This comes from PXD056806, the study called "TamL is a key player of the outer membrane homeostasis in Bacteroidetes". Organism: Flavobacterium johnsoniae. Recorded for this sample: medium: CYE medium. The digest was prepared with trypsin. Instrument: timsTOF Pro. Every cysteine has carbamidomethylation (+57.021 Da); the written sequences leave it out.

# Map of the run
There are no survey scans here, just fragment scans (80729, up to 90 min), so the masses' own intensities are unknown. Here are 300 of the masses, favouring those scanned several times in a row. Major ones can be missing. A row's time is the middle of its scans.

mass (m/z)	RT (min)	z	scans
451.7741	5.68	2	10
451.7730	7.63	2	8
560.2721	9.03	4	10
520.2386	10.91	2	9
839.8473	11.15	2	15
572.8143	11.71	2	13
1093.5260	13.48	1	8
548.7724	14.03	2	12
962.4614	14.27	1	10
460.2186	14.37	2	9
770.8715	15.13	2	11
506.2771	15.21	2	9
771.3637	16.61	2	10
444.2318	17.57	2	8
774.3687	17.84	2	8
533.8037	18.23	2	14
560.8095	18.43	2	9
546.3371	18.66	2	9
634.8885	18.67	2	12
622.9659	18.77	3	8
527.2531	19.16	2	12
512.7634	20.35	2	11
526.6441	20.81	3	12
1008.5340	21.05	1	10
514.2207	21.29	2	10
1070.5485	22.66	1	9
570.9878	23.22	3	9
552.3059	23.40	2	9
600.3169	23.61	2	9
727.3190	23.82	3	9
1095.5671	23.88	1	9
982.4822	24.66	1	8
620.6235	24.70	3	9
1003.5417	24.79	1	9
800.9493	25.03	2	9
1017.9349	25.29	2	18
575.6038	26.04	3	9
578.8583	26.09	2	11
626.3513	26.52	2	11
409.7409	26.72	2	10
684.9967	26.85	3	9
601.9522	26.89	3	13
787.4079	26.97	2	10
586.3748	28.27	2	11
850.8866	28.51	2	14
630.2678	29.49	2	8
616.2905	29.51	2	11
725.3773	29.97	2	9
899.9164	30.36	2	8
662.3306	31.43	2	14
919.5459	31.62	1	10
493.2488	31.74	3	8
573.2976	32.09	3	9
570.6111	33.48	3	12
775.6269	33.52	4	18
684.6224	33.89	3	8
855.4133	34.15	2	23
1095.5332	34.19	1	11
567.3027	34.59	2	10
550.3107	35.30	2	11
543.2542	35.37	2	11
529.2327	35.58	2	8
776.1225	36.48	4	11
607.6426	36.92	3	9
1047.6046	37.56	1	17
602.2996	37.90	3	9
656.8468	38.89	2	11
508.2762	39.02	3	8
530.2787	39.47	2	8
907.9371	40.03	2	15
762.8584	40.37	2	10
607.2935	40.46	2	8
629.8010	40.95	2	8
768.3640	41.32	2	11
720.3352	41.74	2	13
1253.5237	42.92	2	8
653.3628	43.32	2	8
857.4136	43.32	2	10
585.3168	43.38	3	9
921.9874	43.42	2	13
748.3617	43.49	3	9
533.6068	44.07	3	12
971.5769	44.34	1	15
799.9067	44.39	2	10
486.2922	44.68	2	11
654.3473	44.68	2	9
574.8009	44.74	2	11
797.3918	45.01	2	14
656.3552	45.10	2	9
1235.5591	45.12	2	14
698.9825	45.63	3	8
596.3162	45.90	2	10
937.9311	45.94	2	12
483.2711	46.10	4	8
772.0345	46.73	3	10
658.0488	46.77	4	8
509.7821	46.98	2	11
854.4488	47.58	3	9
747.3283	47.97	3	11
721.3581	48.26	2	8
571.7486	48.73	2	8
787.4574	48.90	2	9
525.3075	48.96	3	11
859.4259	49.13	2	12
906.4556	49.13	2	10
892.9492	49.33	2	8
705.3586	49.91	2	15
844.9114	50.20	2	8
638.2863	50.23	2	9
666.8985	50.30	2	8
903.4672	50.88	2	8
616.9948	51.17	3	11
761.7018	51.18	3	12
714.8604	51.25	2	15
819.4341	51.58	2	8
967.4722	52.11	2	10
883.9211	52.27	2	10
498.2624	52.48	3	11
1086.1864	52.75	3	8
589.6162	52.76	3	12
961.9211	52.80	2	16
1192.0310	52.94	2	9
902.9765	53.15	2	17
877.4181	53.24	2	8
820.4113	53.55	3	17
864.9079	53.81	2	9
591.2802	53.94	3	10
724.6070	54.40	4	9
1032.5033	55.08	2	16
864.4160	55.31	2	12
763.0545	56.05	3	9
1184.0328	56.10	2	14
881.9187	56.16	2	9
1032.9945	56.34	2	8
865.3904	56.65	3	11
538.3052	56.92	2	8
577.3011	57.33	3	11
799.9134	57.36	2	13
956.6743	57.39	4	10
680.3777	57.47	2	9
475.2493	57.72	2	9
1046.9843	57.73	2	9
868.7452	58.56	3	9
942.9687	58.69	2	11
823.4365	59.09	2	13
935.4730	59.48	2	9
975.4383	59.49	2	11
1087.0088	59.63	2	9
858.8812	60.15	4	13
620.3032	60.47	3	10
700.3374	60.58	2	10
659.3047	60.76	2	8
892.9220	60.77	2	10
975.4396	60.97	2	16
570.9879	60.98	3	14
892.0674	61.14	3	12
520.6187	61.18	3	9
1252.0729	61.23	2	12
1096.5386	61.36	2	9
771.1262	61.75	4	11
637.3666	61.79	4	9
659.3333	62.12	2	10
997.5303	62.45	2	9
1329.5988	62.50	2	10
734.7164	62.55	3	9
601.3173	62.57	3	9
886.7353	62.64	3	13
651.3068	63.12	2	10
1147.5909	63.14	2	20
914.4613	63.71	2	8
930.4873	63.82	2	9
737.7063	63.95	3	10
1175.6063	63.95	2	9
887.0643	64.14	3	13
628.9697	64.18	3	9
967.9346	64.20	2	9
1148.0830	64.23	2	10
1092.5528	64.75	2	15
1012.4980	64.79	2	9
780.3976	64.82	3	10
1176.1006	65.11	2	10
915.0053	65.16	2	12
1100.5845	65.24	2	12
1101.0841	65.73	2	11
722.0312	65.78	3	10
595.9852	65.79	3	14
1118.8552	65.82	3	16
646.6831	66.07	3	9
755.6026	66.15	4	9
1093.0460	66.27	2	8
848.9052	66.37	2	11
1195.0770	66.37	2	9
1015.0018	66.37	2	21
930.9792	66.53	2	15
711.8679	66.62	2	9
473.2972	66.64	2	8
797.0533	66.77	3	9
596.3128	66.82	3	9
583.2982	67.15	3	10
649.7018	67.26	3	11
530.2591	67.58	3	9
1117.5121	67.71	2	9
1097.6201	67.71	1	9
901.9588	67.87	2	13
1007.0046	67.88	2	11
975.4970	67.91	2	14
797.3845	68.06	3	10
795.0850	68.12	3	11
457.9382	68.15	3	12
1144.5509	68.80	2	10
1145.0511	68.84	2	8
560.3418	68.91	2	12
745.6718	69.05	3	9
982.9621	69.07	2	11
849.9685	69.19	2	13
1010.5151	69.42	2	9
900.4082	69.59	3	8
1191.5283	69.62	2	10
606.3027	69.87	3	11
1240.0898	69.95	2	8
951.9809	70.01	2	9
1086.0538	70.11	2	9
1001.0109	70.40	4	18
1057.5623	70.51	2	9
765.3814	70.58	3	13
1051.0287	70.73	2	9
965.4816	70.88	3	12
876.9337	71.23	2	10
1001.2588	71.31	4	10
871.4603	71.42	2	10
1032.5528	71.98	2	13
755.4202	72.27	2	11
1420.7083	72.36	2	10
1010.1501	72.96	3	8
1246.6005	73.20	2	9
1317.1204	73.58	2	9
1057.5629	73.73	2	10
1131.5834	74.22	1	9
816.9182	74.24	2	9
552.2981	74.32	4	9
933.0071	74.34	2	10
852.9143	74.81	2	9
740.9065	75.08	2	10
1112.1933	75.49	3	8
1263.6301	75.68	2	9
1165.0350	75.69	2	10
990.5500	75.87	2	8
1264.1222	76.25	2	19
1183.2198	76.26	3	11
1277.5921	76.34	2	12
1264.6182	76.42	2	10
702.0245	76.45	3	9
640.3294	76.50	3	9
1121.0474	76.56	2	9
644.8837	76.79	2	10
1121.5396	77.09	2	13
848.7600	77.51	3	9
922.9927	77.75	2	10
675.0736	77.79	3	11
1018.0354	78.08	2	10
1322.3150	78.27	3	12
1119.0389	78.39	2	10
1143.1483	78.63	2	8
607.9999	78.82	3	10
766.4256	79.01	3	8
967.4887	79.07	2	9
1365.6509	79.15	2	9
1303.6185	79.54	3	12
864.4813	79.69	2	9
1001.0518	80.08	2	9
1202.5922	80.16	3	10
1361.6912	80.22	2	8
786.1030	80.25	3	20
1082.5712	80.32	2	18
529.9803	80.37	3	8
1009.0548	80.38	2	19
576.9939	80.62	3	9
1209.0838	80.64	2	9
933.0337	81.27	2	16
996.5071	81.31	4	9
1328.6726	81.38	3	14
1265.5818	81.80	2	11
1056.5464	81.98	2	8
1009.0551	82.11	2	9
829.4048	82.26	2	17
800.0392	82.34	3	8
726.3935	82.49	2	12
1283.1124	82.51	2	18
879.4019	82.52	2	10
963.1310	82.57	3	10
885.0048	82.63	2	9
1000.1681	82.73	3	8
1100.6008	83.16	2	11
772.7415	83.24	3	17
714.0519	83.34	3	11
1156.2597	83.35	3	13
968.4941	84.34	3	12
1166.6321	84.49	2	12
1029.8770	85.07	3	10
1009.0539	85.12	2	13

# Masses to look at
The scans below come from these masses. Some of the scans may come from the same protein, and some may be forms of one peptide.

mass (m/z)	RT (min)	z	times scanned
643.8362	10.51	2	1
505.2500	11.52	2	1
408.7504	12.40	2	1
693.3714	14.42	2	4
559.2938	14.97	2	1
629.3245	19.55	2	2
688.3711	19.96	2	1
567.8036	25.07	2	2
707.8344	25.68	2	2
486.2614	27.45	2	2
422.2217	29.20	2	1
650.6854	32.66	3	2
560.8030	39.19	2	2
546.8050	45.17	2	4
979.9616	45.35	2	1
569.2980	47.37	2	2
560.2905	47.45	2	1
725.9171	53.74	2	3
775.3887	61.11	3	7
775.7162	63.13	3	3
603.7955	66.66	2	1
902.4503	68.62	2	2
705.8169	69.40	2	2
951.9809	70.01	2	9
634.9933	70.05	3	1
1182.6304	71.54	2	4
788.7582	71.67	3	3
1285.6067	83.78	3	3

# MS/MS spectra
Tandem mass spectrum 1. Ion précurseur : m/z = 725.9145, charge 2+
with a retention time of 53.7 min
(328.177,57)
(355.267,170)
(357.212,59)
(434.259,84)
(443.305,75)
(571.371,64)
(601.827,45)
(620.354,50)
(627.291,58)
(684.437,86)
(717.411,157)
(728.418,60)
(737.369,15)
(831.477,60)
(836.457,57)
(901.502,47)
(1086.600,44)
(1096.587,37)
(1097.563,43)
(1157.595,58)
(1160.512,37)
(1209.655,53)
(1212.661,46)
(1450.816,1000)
Peptide call: LKLSQNFSVSSIK
Est. probability: 90%
Source protein: SusC-like TonB-dependent receptor (Fjoh_3525, A5FE36)
What each peak is:
mz,ion
355.267,b3
434.259,y4
620.354,y6
717.411,p-NH3(2+)
831.477,b7
1086.600,b10-H2O
1209.655,y11
1450.816,p

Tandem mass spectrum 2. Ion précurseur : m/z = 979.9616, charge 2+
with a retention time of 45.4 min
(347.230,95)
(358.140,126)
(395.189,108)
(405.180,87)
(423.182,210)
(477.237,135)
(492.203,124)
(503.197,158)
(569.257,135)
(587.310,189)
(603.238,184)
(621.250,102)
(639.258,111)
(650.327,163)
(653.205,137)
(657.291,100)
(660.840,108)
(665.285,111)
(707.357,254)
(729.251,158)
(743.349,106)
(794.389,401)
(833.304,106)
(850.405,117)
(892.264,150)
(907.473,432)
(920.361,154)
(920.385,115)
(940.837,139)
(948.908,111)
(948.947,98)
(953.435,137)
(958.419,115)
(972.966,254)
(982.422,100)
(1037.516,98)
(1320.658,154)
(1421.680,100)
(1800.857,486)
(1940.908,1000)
Peptide call: TGTYSENN[Deamidated]LALSGSSESIK
Est. probability: 50%
Other candidates: TGTYSEN[Deamidated]NLALSGSSESIK (45%)
These differ only in where the modification sits.
Source protein: SusC-like TonB-dependent receptor (Fjoh_3525, A5FE36)
What each peak is for the first candidate:
mz,ion
347.230,y3
405.180,b4-H2O
423.182,b4
492.203,b5-H2O
621.250,b6-H2O
639.258,b6
650.327,y6
660.840,y13(2+)
707.357,y7
794.389,y8
850.405,y16(2+)
907.473,y9
1320.658,y13
1800.857,y17

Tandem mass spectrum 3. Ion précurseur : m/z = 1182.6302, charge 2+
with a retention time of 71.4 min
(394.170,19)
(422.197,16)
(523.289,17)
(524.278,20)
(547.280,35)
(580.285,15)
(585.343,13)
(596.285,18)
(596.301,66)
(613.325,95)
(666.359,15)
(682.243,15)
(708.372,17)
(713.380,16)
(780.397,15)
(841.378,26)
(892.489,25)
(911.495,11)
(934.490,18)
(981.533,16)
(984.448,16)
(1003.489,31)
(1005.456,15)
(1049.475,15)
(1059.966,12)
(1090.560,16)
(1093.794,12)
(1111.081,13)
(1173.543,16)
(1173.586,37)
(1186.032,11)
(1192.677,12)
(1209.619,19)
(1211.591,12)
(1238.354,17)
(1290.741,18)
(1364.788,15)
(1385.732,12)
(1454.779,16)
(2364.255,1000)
Peptide call: LASLNNPSIAPIVAGNLGN[Deamidated]GQNTK
Est. probability: 75%
Other candidates: LASLNNPSIAPIVAGN[Deamidated]LGNGQNTK (10%)
These differ only in where the modification sits.
Source protein: SusC-like TonB-dependent receptor (Fjoh_3525, A5FE36)
What each peak is for the first candidate:
mz,ion
547.280,y5
596.301,b6-NH3
613.325,b6
780.397,b8-NH3
892.489,b9-H2O
981.533,b10
1003.489,y10
1090.560,y22(2+)
1173.586,y12
1290.741,b13
1454.779,y15
2364.255,p

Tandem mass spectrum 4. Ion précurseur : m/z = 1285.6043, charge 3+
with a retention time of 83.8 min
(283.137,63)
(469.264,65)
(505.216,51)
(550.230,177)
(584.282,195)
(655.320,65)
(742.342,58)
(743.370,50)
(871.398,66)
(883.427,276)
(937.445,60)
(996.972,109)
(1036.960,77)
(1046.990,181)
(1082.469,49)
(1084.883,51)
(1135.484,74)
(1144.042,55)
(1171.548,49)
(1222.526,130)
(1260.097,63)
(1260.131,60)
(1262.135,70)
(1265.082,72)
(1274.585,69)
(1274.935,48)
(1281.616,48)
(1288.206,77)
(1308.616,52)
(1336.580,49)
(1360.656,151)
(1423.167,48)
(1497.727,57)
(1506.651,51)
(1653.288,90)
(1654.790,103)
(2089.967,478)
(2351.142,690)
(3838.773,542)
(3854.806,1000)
Peptide call: DFWTPTNTTASNPAPFNQVPVASTYYLESADFFR
Est. probability: 90%
Source protein: SusC-like TonB-dependent receptor (Fjoh_3525, A5FE36)
What each peak is:
mz,ion
283.137,int(NPA)
469.264,y3
550.230,b4
584.282,y4
655.320,y5
742.342,y6
871.398,y7
883.427,y15(2+)
996.972,y17(2+)
1135.484,b10
1222.526,b11
1260.131,y22(2+)
1308.616,y23-NH3(2+)
1336.580,b12
1360.656,y24(2+)
1653.288,y30(2+)
2089.967,b19
2351.142,y20
3854.806,p

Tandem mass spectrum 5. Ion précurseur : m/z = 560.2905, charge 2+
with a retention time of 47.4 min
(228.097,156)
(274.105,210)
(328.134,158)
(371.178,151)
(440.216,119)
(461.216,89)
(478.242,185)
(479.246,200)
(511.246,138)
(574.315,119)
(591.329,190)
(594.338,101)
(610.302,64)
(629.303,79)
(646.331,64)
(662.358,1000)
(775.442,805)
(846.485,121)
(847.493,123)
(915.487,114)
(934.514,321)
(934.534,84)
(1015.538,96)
Peptide call: DASALAIYGT[Dehydrated]R
Est. probability: 85%
Source protein: SusC-like TonB-dependent receptor (Fjoh_3525, A5FE36)
What each peak is:
mz,ion
274.105,b3
440.216,b5-H2O
461.216,y4-NH3
478.242,y4
511.246,b6-H2O
591.329,y5
662.358,y6
775.442,y7
846.485,y8
847.493,y8 iso1

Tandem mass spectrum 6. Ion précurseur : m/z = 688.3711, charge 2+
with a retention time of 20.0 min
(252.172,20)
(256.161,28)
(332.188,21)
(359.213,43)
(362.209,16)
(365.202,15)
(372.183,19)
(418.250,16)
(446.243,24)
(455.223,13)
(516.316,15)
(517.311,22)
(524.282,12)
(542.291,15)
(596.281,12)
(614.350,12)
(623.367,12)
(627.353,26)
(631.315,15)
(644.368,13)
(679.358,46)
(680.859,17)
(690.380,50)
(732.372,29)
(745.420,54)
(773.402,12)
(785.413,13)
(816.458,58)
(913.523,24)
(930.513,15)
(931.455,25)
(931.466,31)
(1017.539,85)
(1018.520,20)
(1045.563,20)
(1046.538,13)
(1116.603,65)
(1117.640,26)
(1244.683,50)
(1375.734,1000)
Peptide call: MKVSNATQAIQGK
Est. probability: 99%
Source protein: SusC-like TonB-dependent receptor (Fjoh_3525, A5FE36)
What each peak is:
mz,ion
332.188,y3
359.213,b3
418.250,a4
446.243,b4
516.316,y5
614.350,y12-NH3(2+)
627.353,y6-NH3
631.315,b6
644.368,y6
679.358,p-H2O(2+)
732.372,b7
745.420,y7
816.458,y8
930.513,y9
931.466,b9
1017.539,y10
1116.603,y11
1244.683,y12
1375.734,p

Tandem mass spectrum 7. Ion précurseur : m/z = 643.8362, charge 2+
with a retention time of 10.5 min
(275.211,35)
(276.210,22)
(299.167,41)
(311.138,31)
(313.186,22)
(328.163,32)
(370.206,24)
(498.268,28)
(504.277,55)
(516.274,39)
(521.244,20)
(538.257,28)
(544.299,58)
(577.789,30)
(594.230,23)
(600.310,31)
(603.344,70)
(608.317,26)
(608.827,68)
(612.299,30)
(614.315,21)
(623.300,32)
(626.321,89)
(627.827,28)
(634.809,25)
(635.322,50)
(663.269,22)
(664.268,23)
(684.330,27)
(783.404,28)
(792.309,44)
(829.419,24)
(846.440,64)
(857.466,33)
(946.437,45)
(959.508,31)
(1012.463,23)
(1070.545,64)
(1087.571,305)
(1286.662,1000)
Peptide call: AQGALNEVNDKK
Est. probability: 99%
Source protein: SusC-like TonB-dependent receptor (Fjoh_3525, A5FE36)
What each peak is:
mz,ion
275.211,y2
311.138,b4-NH3
328.163,b4
370.206,int(QGAL)
504.277,y4
538.257,b6-NH3
544.299,y10(2+)
603.344,y5
608.317,y11(2+)
635.322,p-NH3(2+)
684.330,b7
783.404,b8
829.419,y7-NH3
846.440,y7
959.508,y8
1012.463,b10
1070.545,y10-NH3
1087.571,y10
1286.662,p

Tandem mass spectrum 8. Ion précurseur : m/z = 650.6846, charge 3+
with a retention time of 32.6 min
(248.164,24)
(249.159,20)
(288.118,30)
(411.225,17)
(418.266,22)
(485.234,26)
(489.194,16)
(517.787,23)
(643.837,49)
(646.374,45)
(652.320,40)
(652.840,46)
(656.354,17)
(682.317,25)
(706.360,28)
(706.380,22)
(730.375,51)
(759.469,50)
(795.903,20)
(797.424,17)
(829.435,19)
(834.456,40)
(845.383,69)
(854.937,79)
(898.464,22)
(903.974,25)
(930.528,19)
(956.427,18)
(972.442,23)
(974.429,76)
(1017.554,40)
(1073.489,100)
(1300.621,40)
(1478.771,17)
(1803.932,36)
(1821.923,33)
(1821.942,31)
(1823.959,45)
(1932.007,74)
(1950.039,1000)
Peptide call: KIDNTSAVSSIKSEEITK
Est. probability: 50%
Other candidates: KIDNTSAVSSLKSEEITK (50%)
These differ only by I and L, which have the same mass.
Source protein: SusC-like TonB-dependent receptor (Fjoh_3525, A5FE36)
What each peak is for the first candidate:
mz,ion
248.164,y2
517.787,y9(2+)
706.360,y6
730.375,b7
797.424,y15(2+)
829.435,b8
834.456,y7
854.937,y16(2+)
898.464,b9-H2O
930.528,y8-NH3
1017.554,y9-NH3
1803.932,b17
1821.942,y17
1950.039,p

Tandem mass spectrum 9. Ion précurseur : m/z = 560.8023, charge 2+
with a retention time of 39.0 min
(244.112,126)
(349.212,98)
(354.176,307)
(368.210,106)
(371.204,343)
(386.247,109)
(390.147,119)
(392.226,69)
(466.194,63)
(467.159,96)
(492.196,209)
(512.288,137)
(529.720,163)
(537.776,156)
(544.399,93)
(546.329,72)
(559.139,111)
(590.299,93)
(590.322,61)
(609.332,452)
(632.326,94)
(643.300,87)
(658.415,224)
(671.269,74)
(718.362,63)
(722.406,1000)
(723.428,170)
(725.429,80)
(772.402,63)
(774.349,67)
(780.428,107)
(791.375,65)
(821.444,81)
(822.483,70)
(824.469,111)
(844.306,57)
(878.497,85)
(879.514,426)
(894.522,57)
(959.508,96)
Peptide call: GANGVIM[Oxidation]ITTK
Est. probability: 90%
Source protein: SusC-like TonB-dependent receptor (Fjoh_3525, A5FE36)
What each peak is:
mz,ion
349.212,y3
512.288,b6
609.332,y5
658.415,y6-CH4SO
722.406,y6
772.402,b8
878.497,y8

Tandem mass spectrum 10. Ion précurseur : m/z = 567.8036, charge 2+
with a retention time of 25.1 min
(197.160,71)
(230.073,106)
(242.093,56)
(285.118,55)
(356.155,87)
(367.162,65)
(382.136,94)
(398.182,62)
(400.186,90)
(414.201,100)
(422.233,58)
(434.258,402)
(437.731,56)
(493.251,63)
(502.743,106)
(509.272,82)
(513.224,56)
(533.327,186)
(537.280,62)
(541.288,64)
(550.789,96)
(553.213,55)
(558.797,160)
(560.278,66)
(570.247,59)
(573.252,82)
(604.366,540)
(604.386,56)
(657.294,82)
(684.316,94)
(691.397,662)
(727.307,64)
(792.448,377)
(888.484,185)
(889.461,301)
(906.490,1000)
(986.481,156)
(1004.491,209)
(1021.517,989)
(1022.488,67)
Peptide call: IDNTSAVSSIK
Est. probability: 50%
Other candidates: IDNTSAVSSLK (50%)
These differ only by I and L, which have the same mass.
Source protein: SusC-like TonB-dependent receptor (Fjoh_3525, A5FE36)
What each peak is for the first candidate:
mz,ion
434.258,y4
502.743,y10-NH3(2+)
513.224,b5-H2O
533.327,y5
558.797,p-H2O(2+)
604.366,y6
684.316,b7-NH3
691.397,y7
792.448,y8
888.484,y9-H2O
889.461,y9-NH3
906.490,y9
1004.491,y10-NH3
1021.517,y10

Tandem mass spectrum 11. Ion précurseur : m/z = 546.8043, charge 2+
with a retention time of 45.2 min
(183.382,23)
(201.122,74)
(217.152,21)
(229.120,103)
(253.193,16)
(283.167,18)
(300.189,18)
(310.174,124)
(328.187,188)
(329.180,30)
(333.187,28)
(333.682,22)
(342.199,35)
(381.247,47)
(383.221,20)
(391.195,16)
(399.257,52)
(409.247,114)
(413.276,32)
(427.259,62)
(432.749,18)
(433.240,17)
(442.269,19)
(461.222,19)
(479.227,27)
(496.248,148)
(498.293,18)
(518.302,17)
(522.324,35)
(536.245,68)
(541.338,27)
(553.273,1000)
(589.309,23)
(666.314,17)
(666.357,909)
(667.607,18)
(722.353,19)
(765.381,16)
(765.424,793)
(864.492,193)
Peptide call: EVVVIGYGTR
Est. probability: 99%
Source protein: SusC-like TonB-dependent receptor (Fjoh_3525, A5FE36)
What each peak is:
mz,ion
201.122,a2
229.120,b2
300.189,a3
310.174,b3-H2O
328.187,b3
333.187,y3
333.682,y6(2+)
383.221,y7(2+)
391.195,int(IGYG)
399.257,a4
409.247,b4-H2O
427.259,b4
432.749,y8(2+)
479.227,y4-NH3
496.248,y4
522.324,b5-H2O
536.245,y5-NH3
553.273,y5
666.357,y6
765.424,y7
864.492,y8

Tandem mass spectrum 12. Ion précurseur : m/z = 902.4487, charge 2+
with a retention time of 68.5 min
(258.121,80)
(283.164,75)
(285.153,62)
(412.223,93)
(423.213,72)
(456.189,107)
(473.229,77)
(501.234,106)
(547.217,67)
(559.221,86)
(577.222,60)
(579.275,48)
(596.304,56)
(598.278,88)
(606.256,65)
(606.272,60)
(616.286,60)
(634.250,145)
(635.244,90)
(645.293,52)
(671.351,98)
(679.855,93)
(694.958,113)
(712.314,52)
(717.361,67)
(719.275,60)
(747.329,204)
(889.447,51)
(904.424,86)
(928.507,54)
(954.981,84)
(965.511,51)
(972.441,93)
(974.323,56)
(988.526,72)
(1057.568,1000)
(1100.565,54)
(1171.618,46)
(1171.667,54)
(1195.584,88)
Peptide call: VDSSGMGIPGAIIASSDAR
Est. probability: 85%
Source protein: SusC-like TonB-dependent receptor (Fjoh_3525, A5FE36)
What each peak is:
mz,ion
559.221,b6-H2O
577.222,b6
606.256,a7
634.250,b7
671.351,y14-NH3(2+)
679.855,y14(2+)
747.329,b8
972.441,b11
1057.568,y11

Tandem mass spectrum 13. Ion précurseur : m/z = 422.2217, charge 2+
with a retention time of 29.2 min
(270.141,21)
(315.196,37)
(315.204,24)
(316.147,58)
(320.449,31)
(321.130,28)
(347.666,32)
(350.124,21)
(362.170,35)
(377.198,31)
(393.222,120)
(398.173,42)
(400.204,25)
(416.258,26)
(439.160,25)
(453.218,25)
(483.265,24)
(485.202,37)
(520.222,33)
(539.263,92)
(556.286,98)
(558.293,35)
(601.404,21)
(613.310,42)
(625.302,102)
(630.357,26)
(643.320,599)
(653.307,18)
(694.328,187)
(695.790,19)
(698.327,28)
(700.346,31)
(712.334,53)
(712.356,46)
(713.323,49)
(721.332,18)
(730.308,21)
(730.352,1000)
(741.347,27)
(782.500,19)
Peptide call: LSSYFAR
Est. probability: 99%
Source protein: SusC-like TonB-dependent receptor (Fjoh_3525, A5FE36)
What each peak is:
mz,ion
270.141,b3-H2O
393.222,y3
398.173,int(SYF)
485.202,int(SSYF)
539.263,y4-NH3
556.286,y4
625.302,y5-H2O
643.320,y5
712.334,y6-H2O
713.323,y6-NH3
730.352,y6

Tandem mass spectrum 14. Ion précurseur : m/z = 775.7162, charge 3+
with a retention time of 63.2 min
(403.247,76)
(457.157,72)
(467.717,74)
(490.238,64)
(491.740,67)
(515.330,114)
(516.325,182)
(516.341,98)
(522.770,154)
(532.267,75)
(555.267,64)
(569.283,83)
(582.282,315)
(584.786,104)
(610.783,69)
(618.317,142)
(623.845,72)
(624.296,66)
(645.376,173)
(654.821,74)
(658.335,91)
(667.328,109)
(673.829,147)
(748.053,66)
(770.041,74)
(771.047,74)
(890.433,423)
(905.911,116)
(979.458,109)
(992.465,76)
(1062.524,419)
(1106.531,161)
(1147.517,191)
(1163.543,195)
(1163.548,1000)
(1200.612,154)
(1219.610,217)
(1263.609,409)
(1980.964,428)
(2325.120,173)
Peptide call: VMIHQ[Deamidated]PSGGAQGVATDMEINLR
Est. probability: 35%
Other candidates: VMIHQPSGGAQGVATDMEINLR as its M+1 isotope (5%)
The 1 Da shift has two readings: isotope or deamidation.
Source protein: ATP-dependent Clp protease proteolytic subunit (clpP, A0A1M6RHV8), if the peptide is right
What each peak is for the first candidate:
mz,ion
490.238,b10(2+)
515.330,y4
522.770,y9-H2O(2+)
673.829,y12(2+)
770.041,p-NH3(3+)
890.433,y7
905.911,b18(2+)
979.458,b10
1062.524,y9
1147.517,b12-NH3
1200.612,y11-H2O
1263.609,b13
2325.120,p

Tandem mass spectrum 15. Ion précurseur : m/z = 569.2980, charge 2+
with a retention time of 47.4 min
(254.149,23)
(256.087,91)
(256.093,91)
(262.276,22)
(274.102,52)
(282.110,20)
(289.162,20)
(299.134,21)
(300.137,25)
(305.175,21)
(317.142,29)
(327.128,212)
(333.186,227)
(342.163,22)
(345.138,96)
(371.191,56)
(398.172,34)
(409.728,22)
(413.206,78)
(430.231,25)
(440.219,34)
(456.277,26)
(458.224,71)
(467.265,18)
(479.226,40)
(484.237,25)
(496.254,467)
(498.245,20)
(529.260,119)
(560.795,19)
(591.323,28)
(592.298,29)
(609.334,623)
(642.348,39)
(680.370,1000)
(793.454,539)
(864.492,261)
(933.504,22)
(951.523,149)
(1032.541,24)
Against scan 5, this peptide measures about 18.02 Da heavier. The peaks in common include scan 5's b3. Moved by the same mass: that scan's y4 to 496.254, y5 to 609.334, y6 to 680.370, y7 to 793.454, y8 to 864.492.
Peptide call: DASALAIYGTR
Est. probability: 99%
Source protein: SusC-like TonB-dependent receptor (Fjoh_3525, A5FE36)
What each peak is:
mz,ion
256.093,b3-H2O
274.102,b3
317.142,a4
327.128,b4-H2O
333.186,y3
345.138,b4
430.231,a5
458.224,b5
467.265,y9-H2O(2+)
479.226,y4-NH3
496.254,y4
529.260,b6
591.323,y5-H2O
609.334,y5
642.348,b7
680.370,y6
793.454,y7
864.492,y8
933.504,y9-H2O
951.523,y9

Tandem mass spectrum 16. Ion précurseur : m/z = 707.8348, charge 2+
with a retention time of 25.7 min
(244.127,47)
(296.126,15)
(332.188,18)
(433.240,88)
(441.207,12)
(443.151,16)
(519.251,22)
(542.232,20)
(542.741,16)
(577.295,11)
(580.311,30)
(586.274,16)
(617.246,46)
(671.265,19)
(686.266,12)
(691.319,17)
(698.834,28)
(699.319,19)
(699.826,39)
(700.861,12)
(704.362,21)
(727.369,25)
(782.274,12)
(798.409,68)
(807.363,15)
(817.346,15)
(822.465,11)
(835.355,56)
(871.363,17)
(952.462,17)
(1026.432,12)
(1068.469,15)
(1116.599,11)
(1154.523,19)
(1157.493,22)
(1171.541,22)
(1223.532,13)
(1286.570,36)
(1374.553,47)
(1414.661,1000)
Peptide call: KDSGNDAFFTANK
Est. probability: 99%
Source protein: Na+/proline symporter (SAMN05444388_102380, A0A1M5J4D0)
What each peak is:
mz,ion
244.127,b2
332.188,y3
433.240,y4
542.232,b10(2+)
580.311,y5
586.274,y11(2+)
617.246,b6
671.265,b7-NH3
698.834,p-H2O(2+)
699.319,p-NH3(2+)
727.369,y6
798.409,y7
807.363,a8
817.346,b8-H2O
835.355,b8
1154.523,b11
1171.541,y11
1286.570,y12
1414.661,p

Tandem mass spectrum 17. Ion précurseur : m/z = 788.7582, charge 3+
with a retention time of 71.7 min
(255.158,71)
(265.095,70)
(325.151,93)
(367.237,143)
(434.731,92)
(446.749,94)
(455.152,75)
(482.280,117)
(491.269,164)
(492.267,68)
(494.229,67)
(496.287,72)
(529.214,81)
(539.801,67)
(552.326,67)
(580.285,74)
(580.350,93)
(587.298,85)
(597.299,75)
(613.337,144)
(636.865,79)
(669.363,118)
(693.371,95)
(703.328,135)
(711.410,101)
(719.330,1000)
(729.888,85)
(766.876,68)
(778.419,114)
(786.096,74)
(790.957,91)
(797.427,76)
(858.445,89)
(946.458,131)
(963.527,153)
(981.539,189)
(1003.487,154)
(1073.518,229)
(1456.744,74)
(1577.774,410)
Peptide call: LASLNNPSIAPIVAGNLGN[Deamidated]GQNTK
Est. probability: 65%
Other candidates: LASLNNPSIAPIVAGNLGNGQN[Deamidated]TK (15%); LASLNNPSIAPIVAGNLGNGQ[Deamidated]NTK (10%)
These differ only in where the modification sits.
Source protein: SusC-like TonB-dependent receptor (Fjoh_3525, A5FE36)
What each peak is for the first candidate:
mz,ion
367.237,b4-H2O
587.298,y12(2+)
613.337,b6
719.330,y7
797.427,b8
946.458,y9
963.527,b10-H2O
981.539,b10
1003.487,y10

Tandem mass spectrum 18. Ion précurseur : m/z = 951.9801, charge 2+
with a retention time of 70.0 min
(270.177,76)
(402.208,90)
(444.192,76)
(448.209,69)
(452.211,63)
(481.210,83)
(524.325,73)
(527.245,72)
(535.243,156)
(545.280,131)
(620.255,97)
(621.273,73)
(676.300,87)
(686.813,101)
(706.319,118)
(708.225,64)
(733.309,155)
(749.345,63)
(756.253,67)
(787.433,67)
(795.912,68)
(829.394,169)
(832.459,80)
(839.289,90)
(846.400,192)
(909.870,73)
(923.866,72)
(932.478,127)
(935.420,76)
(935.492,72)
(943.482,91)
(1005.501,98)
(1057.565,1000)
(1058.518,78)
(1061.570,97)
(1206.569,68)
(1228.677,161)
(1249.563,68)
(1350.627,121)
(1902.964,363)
Against scan 12, the neutral mass is about 99.06 Da heavier. The peaks in common include scan 12's y11. Shifted by that mass: scan 12's b6 to 676.300 (b7 here), b7 to 733.309 (b8 here), b8 to 846.400 (b9 here).
Peptide call: VVDSSGMGIPGAIIASSDAR
Est. probability: 90%
Source protein: SusC-like TonB-dependent receptor (Fjoh_3525, A5FE36)
What each peak is:
mz,ion
448.209,y4
527.245,b6-H2O
535.243,y5
676.300,b7
733.309,b8
832.459,y8
846.400,b9
943.482,p-NH3(2+)
1057.565,y11
1902.964,p

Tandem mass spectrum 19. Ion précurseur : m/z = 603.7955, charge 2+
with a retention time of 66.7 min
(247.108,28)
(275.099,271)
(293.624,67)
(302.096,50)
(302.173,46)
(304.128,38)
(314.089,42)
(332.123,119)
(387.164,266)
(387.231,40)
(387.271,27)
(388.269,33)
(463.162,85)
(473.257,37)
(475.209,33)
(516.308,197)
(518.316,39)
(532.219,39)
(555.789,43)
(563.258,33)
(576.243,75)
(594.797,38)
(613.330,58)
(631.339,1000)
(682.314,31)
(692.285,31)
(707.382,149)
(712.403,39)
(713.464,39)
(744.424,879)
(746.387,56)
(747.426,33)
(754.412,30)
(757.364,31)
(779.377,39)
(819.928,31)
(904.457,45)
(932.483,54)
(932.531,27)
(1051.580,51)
Peptide call: [Glu->pyro-Glu]-EYGMIDEVLR
Est. probability: 75%
Source protein: ATP-dependent Clp protease proteolytic subunit (clpP, A0A1M6RHV8), if the peptide is right
What each peak is:
mz,ion
247.108,a2
275.099,b2
304.128,a3
332.123,b3
387.271,y3
463.162,b4
516.308,y4
576.243,b5
594.797,p-H2O(2+)
613.330,y5-H2O
631.339,y5
744.424,y6
932.483,y8

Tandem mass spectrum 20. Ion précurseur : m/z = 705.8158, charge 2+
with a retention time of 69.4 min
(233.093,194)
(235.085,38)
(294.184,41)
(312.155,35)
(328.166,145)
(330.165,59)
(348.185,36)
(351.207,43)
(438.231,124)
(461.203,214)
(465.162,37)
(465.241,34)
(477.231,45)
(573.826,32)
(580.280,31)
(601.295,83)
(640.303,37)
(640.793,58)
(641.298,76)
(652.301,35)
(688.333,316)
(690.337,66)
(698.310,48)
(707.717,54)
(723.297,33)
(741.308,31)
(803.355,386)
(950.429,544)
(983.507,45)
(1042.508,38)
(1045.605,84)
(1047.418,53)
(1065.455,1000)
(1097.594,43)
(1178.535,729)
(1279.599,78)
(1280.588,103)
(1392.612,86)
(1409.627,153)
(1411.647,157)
Peptide call: MTIDFDSYSGFK
Est. probability: 99%
Source protein: SusC-like TonB-dependent receptor (Fjoh_3525, A5FE36)
What each peak is:
mz,ion
233.093,b2
294.184,y2
312.155,int(TID-H2O)
328.166,b3-H2O
330.165,int(TID)
351.207,y3
438.231,y4
461.203,b4
465.162,int(DFDS)
477.231,int(TIDF)
601.295,y5
640.303,y11(2+)
688.333,y6
723.297,b6
803.355,y7
950.429,y8
1065.455,y9
1178.535,y10
1279.599,y11

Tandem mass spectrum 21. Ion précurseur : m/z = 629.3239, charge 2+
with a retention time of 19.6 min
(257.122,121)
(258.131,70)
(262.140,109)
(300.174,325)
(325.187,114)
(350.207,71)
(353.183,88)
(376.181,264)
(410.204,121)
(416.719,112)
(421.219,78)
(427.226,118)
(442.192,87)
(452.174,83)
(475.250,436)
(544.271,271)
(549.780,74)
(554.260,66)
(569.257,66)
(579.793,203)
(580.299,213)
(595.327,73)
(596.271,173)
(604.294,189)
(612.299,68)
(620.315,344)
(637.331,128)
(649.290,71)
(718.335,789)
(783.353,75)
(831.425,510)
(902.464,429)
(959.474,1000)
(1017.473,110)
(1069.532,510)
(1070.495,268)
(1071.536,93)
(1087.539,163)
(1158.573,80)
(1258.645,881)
Peptide call: VAQGALNEVNDK
Est. probability: 99%
Source protein: SusC-like TonB-dependent receptor (Fjoh_3525, A5FE36)
What each peak is:
mz,ion
257.122,int(AQG)
262.140,y2
376.181,y3
410.204,b5-NH3
427.226,b5
475.250,y4
544.271,y10(2+)
579.793,y11(2+)
580.299,y11(2+) iso1
604.294,y5
620.315,p-H2O(2+)
637.331,b7-NH3
718.335,y6
831.425,y7
902.464,y8
959.474,y9
1069.532,y10-H2O
1070.495,y10-NH3
1087.539,y10
1158.573,y11

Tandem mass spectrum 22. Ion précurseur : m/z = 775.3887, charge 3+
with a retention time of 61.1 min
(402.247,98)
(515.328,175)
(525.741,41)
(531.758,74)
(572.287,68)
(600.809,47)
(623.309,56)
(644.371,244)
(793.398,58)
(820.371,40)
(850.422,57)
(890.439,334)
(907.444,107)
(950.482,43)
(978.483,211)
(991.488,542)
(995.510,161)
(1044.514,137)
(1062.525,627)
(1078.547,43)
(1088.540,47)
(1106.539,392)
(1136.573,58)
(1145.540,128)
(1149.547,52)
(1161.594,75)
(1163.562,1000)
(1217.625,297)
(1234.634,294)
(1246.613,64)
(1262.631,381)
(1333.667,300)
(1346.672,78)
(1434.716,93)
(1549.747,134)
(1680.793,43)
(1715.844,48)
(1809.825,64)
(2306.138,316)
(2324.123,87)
Peptide call: VMIHQPSGGAQGVATDMEINLR
Est. probability: 99%
Source protein: ATP-dependent Clp protease proteolytic subunit (clpP, A0A1M6RHV8)
What each peak is:
mz,ion
402.247,y3
515.328,y4
600.809,y11-H2O(2+)
623.309,b13-NH3(2+)
644.371,y5
793.398,b7
850.422,b8
890.439,y7
907.444,b9
950.482,a10
978.483,b10
991.488,y8
1044.514,y9-H2O
1062.525,y9
1078.547,a11
1088.540,b11-H2O
1106.539,b11
1161.594,y10
1163.562,b12
1234.634,a13
1262.631,b13
1333.667,b14
1346.672,y12
1434.716,b15
1549.747,b16
1680.793,b17
1715.844,y17
1809.825,b18

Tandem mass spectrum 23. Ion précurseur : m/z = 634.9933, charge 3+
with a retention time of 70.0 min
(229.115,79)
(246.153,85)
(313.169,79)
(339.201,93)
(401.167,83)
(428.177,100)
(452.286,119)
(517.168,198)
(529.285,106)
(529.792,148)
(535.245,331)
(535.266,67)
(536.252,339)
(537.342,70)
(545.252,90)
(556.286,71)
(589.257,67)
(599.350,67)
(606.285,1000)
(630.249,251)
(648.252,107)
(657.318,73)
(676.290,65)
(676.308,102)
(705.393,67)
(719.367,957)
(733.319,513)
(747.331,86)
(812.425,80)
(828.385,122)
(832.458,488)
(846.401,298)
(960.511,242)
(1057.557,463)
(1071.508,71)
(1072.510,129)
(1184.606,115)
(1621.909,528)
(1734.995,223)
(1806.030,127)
The same neutral mass as scan 18, in a different charge state and at about the same time. Shared peaks include that scan's b7, b8, b9, y5, y8 and y11.
Peptide call: VVDSSGMGIPGAIIASSDAR
Est. probability: 99%
Source protein: SusC-like TonB-dependent receptor (Fjoh_3525, A5FE36)
What each peak is:
mz,ion
246.153,y2
339.201,int(IPGA)
452.286,int(PGAII)
529.285,y11(2+)
535.245,y5
545.252,b6
589.257,y6-NH3
606.285,y6
676.290,b7
719.367,y7
733.319,b8
828.385,b9-H2O
832.458,y8
846.401,b9
960.511,y10
1057.557,y11
1071.508,b12
1184.606,b13

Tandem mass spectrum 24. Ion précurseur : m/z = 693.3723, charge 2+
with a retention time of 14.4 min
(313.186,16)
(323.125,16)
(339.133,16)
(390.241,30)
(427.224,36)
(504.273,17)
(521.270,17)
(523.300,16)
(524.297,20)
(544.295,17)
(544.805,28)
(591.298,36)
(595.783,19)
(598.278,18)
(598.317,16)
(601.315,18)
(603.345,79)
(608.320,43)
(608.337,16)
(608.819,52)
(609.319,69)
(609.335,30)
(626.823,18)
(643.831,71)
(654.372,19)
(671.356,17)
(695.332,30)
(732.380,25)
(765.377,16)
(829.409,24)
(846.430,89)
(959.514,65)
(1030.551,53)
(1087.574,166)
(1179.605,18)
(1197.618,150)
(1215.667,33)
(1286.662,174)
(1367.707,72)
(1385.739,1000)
Relative to scan 7, the neutral mass is about 99.07 Da heavier. The peaks in common include that scan's y4, y5, y7, y8, y10, y10(2+) and y11(2+). Shifted by that mass: that scan's b4 to 427.224 (b5 here).
Peptide call: VAQGALNEVNDKK
Est. probability: 99%
Source protein: SusC-like TonB-dependent receptor (Fjoh_3525, A5FE36)
What each peak is:
mz,ion
390.241,y3
427.224,b5
504.273,y4
544.295,y10(2+)
603.345,y5
608.320,y11(2+)
608.819,y11(2+) iso1
609.319,y11(2+) iso2
643.831,y12(2+)
732.380,y6
765.377,b8-H2O
829.409,y7-NH3
846.430,y7
959.514,y8
1030.551,y9
1087.574,y10
1197.618,y11-H2O
1286.662,y12
1385.739,p

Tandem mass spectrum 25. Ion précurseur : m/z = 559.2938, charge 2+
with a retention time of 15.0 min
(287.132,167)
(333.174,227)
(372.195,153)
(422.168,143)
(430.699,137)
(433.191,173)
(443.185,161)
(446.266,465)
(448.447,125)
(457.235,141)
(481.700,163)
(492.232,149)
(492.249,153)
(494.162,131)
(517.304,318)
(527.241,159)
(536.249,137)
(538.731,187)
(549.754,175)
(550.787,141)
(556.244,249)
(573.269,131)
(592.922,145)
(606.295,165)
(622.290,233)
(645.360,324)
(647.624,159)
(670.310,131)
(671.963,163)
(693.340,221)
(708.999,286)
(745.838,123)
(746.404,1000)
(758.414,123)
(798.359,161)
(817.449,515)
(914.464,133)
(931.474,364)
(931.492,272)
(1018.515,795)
Peptide call: VSNATQAIQ[Deamidated]GK
Est. probability: 90%
Source protein: SusC-like TonB-dependent receptor (Fjoh_3525, A5FE36)
What each peak is:
mz,ion
333.174,y3
372.195,b4
446.266,y4
457.235,y9-H2O(2+)
517.304,y5
550.787,p-NH3(2+)
645.360,y6
746.404,y7
817.449,y8
914.464,b9
931.492,y9
1018.515,y10

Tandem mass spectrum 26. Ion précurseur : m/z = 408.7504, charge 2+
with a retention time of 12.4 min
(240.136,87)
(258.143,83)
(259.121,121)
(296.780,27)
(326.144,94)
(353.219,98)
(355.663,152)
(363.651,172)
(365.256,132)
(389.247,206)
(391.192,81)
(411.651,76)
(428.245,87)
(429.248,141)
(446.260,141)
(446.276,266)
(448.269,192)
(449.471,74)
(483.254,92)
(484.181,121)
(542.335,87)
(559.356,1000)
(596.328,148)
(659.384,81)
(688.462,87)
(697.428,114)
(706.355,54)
Peptide call: EKLGITR
Est. probability: 90%
Source protein: SusC-like TonB-dependent receptor (Fjoh_3525, A5FE36)
What each peak is:
mz,ion
240.136,b2-H2O
258.143,b2
353.219,b3-H2O
389.247,y3
428.245,b4
429.248,y4-NH3
446.276,y4
542.335,y5-NH3
559.356,y5

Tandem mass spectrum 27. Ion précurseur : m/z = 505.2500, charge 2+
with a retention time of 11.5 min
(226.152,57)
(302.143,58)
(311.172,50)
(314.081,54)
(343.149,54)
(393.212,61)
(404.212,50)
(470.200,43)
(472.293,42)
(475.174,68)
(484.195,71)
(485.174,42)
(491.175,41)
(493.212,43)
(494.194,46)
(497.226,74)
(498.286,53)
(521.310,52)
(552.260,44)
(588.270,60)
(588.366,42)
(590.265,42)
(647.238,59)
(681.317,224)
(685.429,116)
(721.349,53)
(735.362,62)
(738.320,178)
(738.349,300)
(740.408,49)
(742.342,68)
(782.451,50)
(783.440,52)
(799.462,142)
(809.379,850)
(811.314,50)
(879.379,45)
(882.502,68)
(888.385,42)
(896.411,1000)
Peptide call: LSAGNYQEK
Est. probability: 99%
Source protein: SusC-like TonB-dependent receptor (Fjoh_3525, A5FE36)
What each peak is:
mz,ion
311.172,b4-H2O
404.212,y3
588.270,b6-H2O
681.317,y5
738.349,y6
809.379,y7
879.379,y8-NH3
896.411,y8

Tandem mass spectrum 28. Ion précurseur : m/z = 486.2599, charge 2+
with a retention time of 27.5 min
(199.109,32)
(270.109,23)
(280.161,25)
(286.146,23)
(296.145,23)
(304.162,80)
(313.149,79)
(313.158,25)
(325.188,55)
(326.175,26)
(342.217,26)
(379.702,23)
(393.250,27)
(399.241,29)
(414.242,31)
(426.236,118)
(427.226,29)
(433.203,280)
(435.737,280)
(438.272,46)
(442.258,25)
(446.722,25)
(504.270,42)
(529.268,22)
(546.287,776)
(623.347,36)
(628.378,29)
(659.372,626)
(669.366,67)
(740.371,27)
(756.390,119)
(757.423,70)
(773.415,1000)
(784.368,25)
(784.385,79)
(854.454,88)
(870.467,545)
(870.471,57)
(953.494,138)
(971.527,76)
Peptide call: TPNIIEER
Est. probability: 99%
Source protein: ATP-dependent Clp protease proteolytic subunit (clpP, A0A1M6RHV8)
What each peak is:
mz,ion
199.109,b2
304.162,y2
313.149,b3
325.188,int(PNI)
426.236,b4
427.226,y7-NH3(2+)
433.203,y3
435.737,y7(2+)
438.272,int(PNII)
546.287,y4
659.372,y5
756.390,y6-NH3
773.415,y6
870.467,y7

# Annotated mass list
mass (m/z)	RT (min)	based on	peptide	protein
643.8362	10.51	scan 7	AQGALNEVNDKK	SusC-like TonB-dependent receptor (A5FE36)
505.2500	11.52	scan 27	LSAGNYQEK	SusC-like TonB-dependent receptor (A5FE36)
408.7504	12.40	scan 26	EKLGITR	SusC-like TonB-dependent receptor (A5FE36)
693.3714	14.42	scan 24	VAQGALNEVNDKK	SusC-like TonB-dependent receptor (A5FE36)
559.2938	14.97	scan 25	VSNATQAIQ[Deamidated]GK	SusC-like TonB-dependent receptor (A5FE36)
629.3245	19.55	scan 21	VAQGALNEVNDK	SusC-like TonB-dependent receptor (A5FE36)
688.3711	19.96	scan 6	MKVSNATQAIQGK	SusC-like TonB-dependent receptor (A5FE36)
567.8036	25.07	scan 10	IDNTSAVSSIK (I or L uncertain)	SusC-like TonB-dependent receptor (A5FE36)
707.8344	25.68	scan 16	KDSGNDAFFTANK	Na+/proline symporter (A0A1M5J4D0)
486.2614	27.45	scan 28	TPNIIEER	clpP
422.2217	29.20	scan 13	LSSYFAR	SusC-like TonB-dependent receptor (A5FE36)
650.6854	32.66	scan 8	KIDNTSAVSSIKSEEITK (I or L uncertain)	SusC-like TonB-dependent receptor (A5FE36)
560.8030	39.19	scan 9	GANGVIM[Oxidation]ITTK	SusC-like TonB-dependent receptor (A5FE36)
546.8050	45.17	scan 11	EVVVIGYGTR	SusC-like TonB-dependent receptor (A5FE36)
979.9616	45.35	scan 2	TGTYSENN[Deamidated]LALSGSSESIK (site uncertain)	SusC-like TonB-dependent receptor (A5FE36)
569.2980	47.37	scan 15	DASALAIYGTR	SusC-like TonB-dependent receptor (A5FE36)
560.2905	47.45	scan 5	DASALAIYGT[Dehydrated]R	SusC-like TonB-dependent receptor (A5FE36)
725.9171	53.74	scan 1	LKLSQNFSVSSIK	SusC-like TonB-dependent receptor (A5FE36)
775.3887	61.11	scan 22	VMIHQPSGGAQGVATDMEINLR	clpP
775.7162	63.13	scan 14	VMIHQ[Deamidated]PSGGAQGVATDMEINLR (only a guess)	clpP, if the peptide is right
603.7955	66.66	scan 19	[Glu->pyro-Glu]-EYGMIDEVLR (uncertain)	clpP, if the peptide is right
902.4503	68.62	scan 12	VDSSGMGIPGAIIASSDAR	SusC-like TonB-dependent receptor (A5FE36)
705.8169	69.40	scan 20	MTIDFDSYSGFK	SusC-like TonB-dependent receptor (A5FE36)
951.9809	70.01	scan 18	VVDSSGMGIPGAIIASSDAR	SusC-like TonB-dependent receptor (A5FE36)
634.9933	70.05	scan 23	VVDSSGMGIPGAIIASSDAR	SusC-like TonB-dependent receptor (A5FE36)
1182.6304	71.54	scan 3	LASLNNPSIAPIVAGNLGN[Deamidated]GQNTK (site uncertain)	SusC-like TonB-dependent receptor (A5FE36)
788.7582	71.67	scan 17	LASLNNPSIAPIVAGNLGN[Deamidated]GQNTK (site uncertain)	SusC-like TonB-dependent receptor (A5FE36)
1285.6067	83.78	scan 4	DFWTPTNTTASNPAPFNQVPVASTYYLESADFFR	SusC-like TonB-dependent receptor (A5FE36)

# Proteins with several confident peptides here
- Scans 1, 2, 3, 4, 5, 6, 7, 8, 9, 10, 11, 12, 13, 15, 17, 18, 20, 21, 23, 24, 25, 26 and 27: 20 peptides of SusC-like TonB-dependent receptor (Fjoh_3525, A5FE36). These scans cover residues 29-48, 102-111, 113-143, 203-224, 230-241, 286-304, 307-315, 340-352, 522-528, 562-568, 761-784, 823-835 and 892-925 of its 1000 residues.
- Scans 22 and 28: 2 peptides of ATP-dependent Clp protease proteolytic subunit (clpP, A0A1M6RHV8). These scans cover residues 35-42 and 151-172 of its 224 residues. Scans 14 and 19 may belong here too.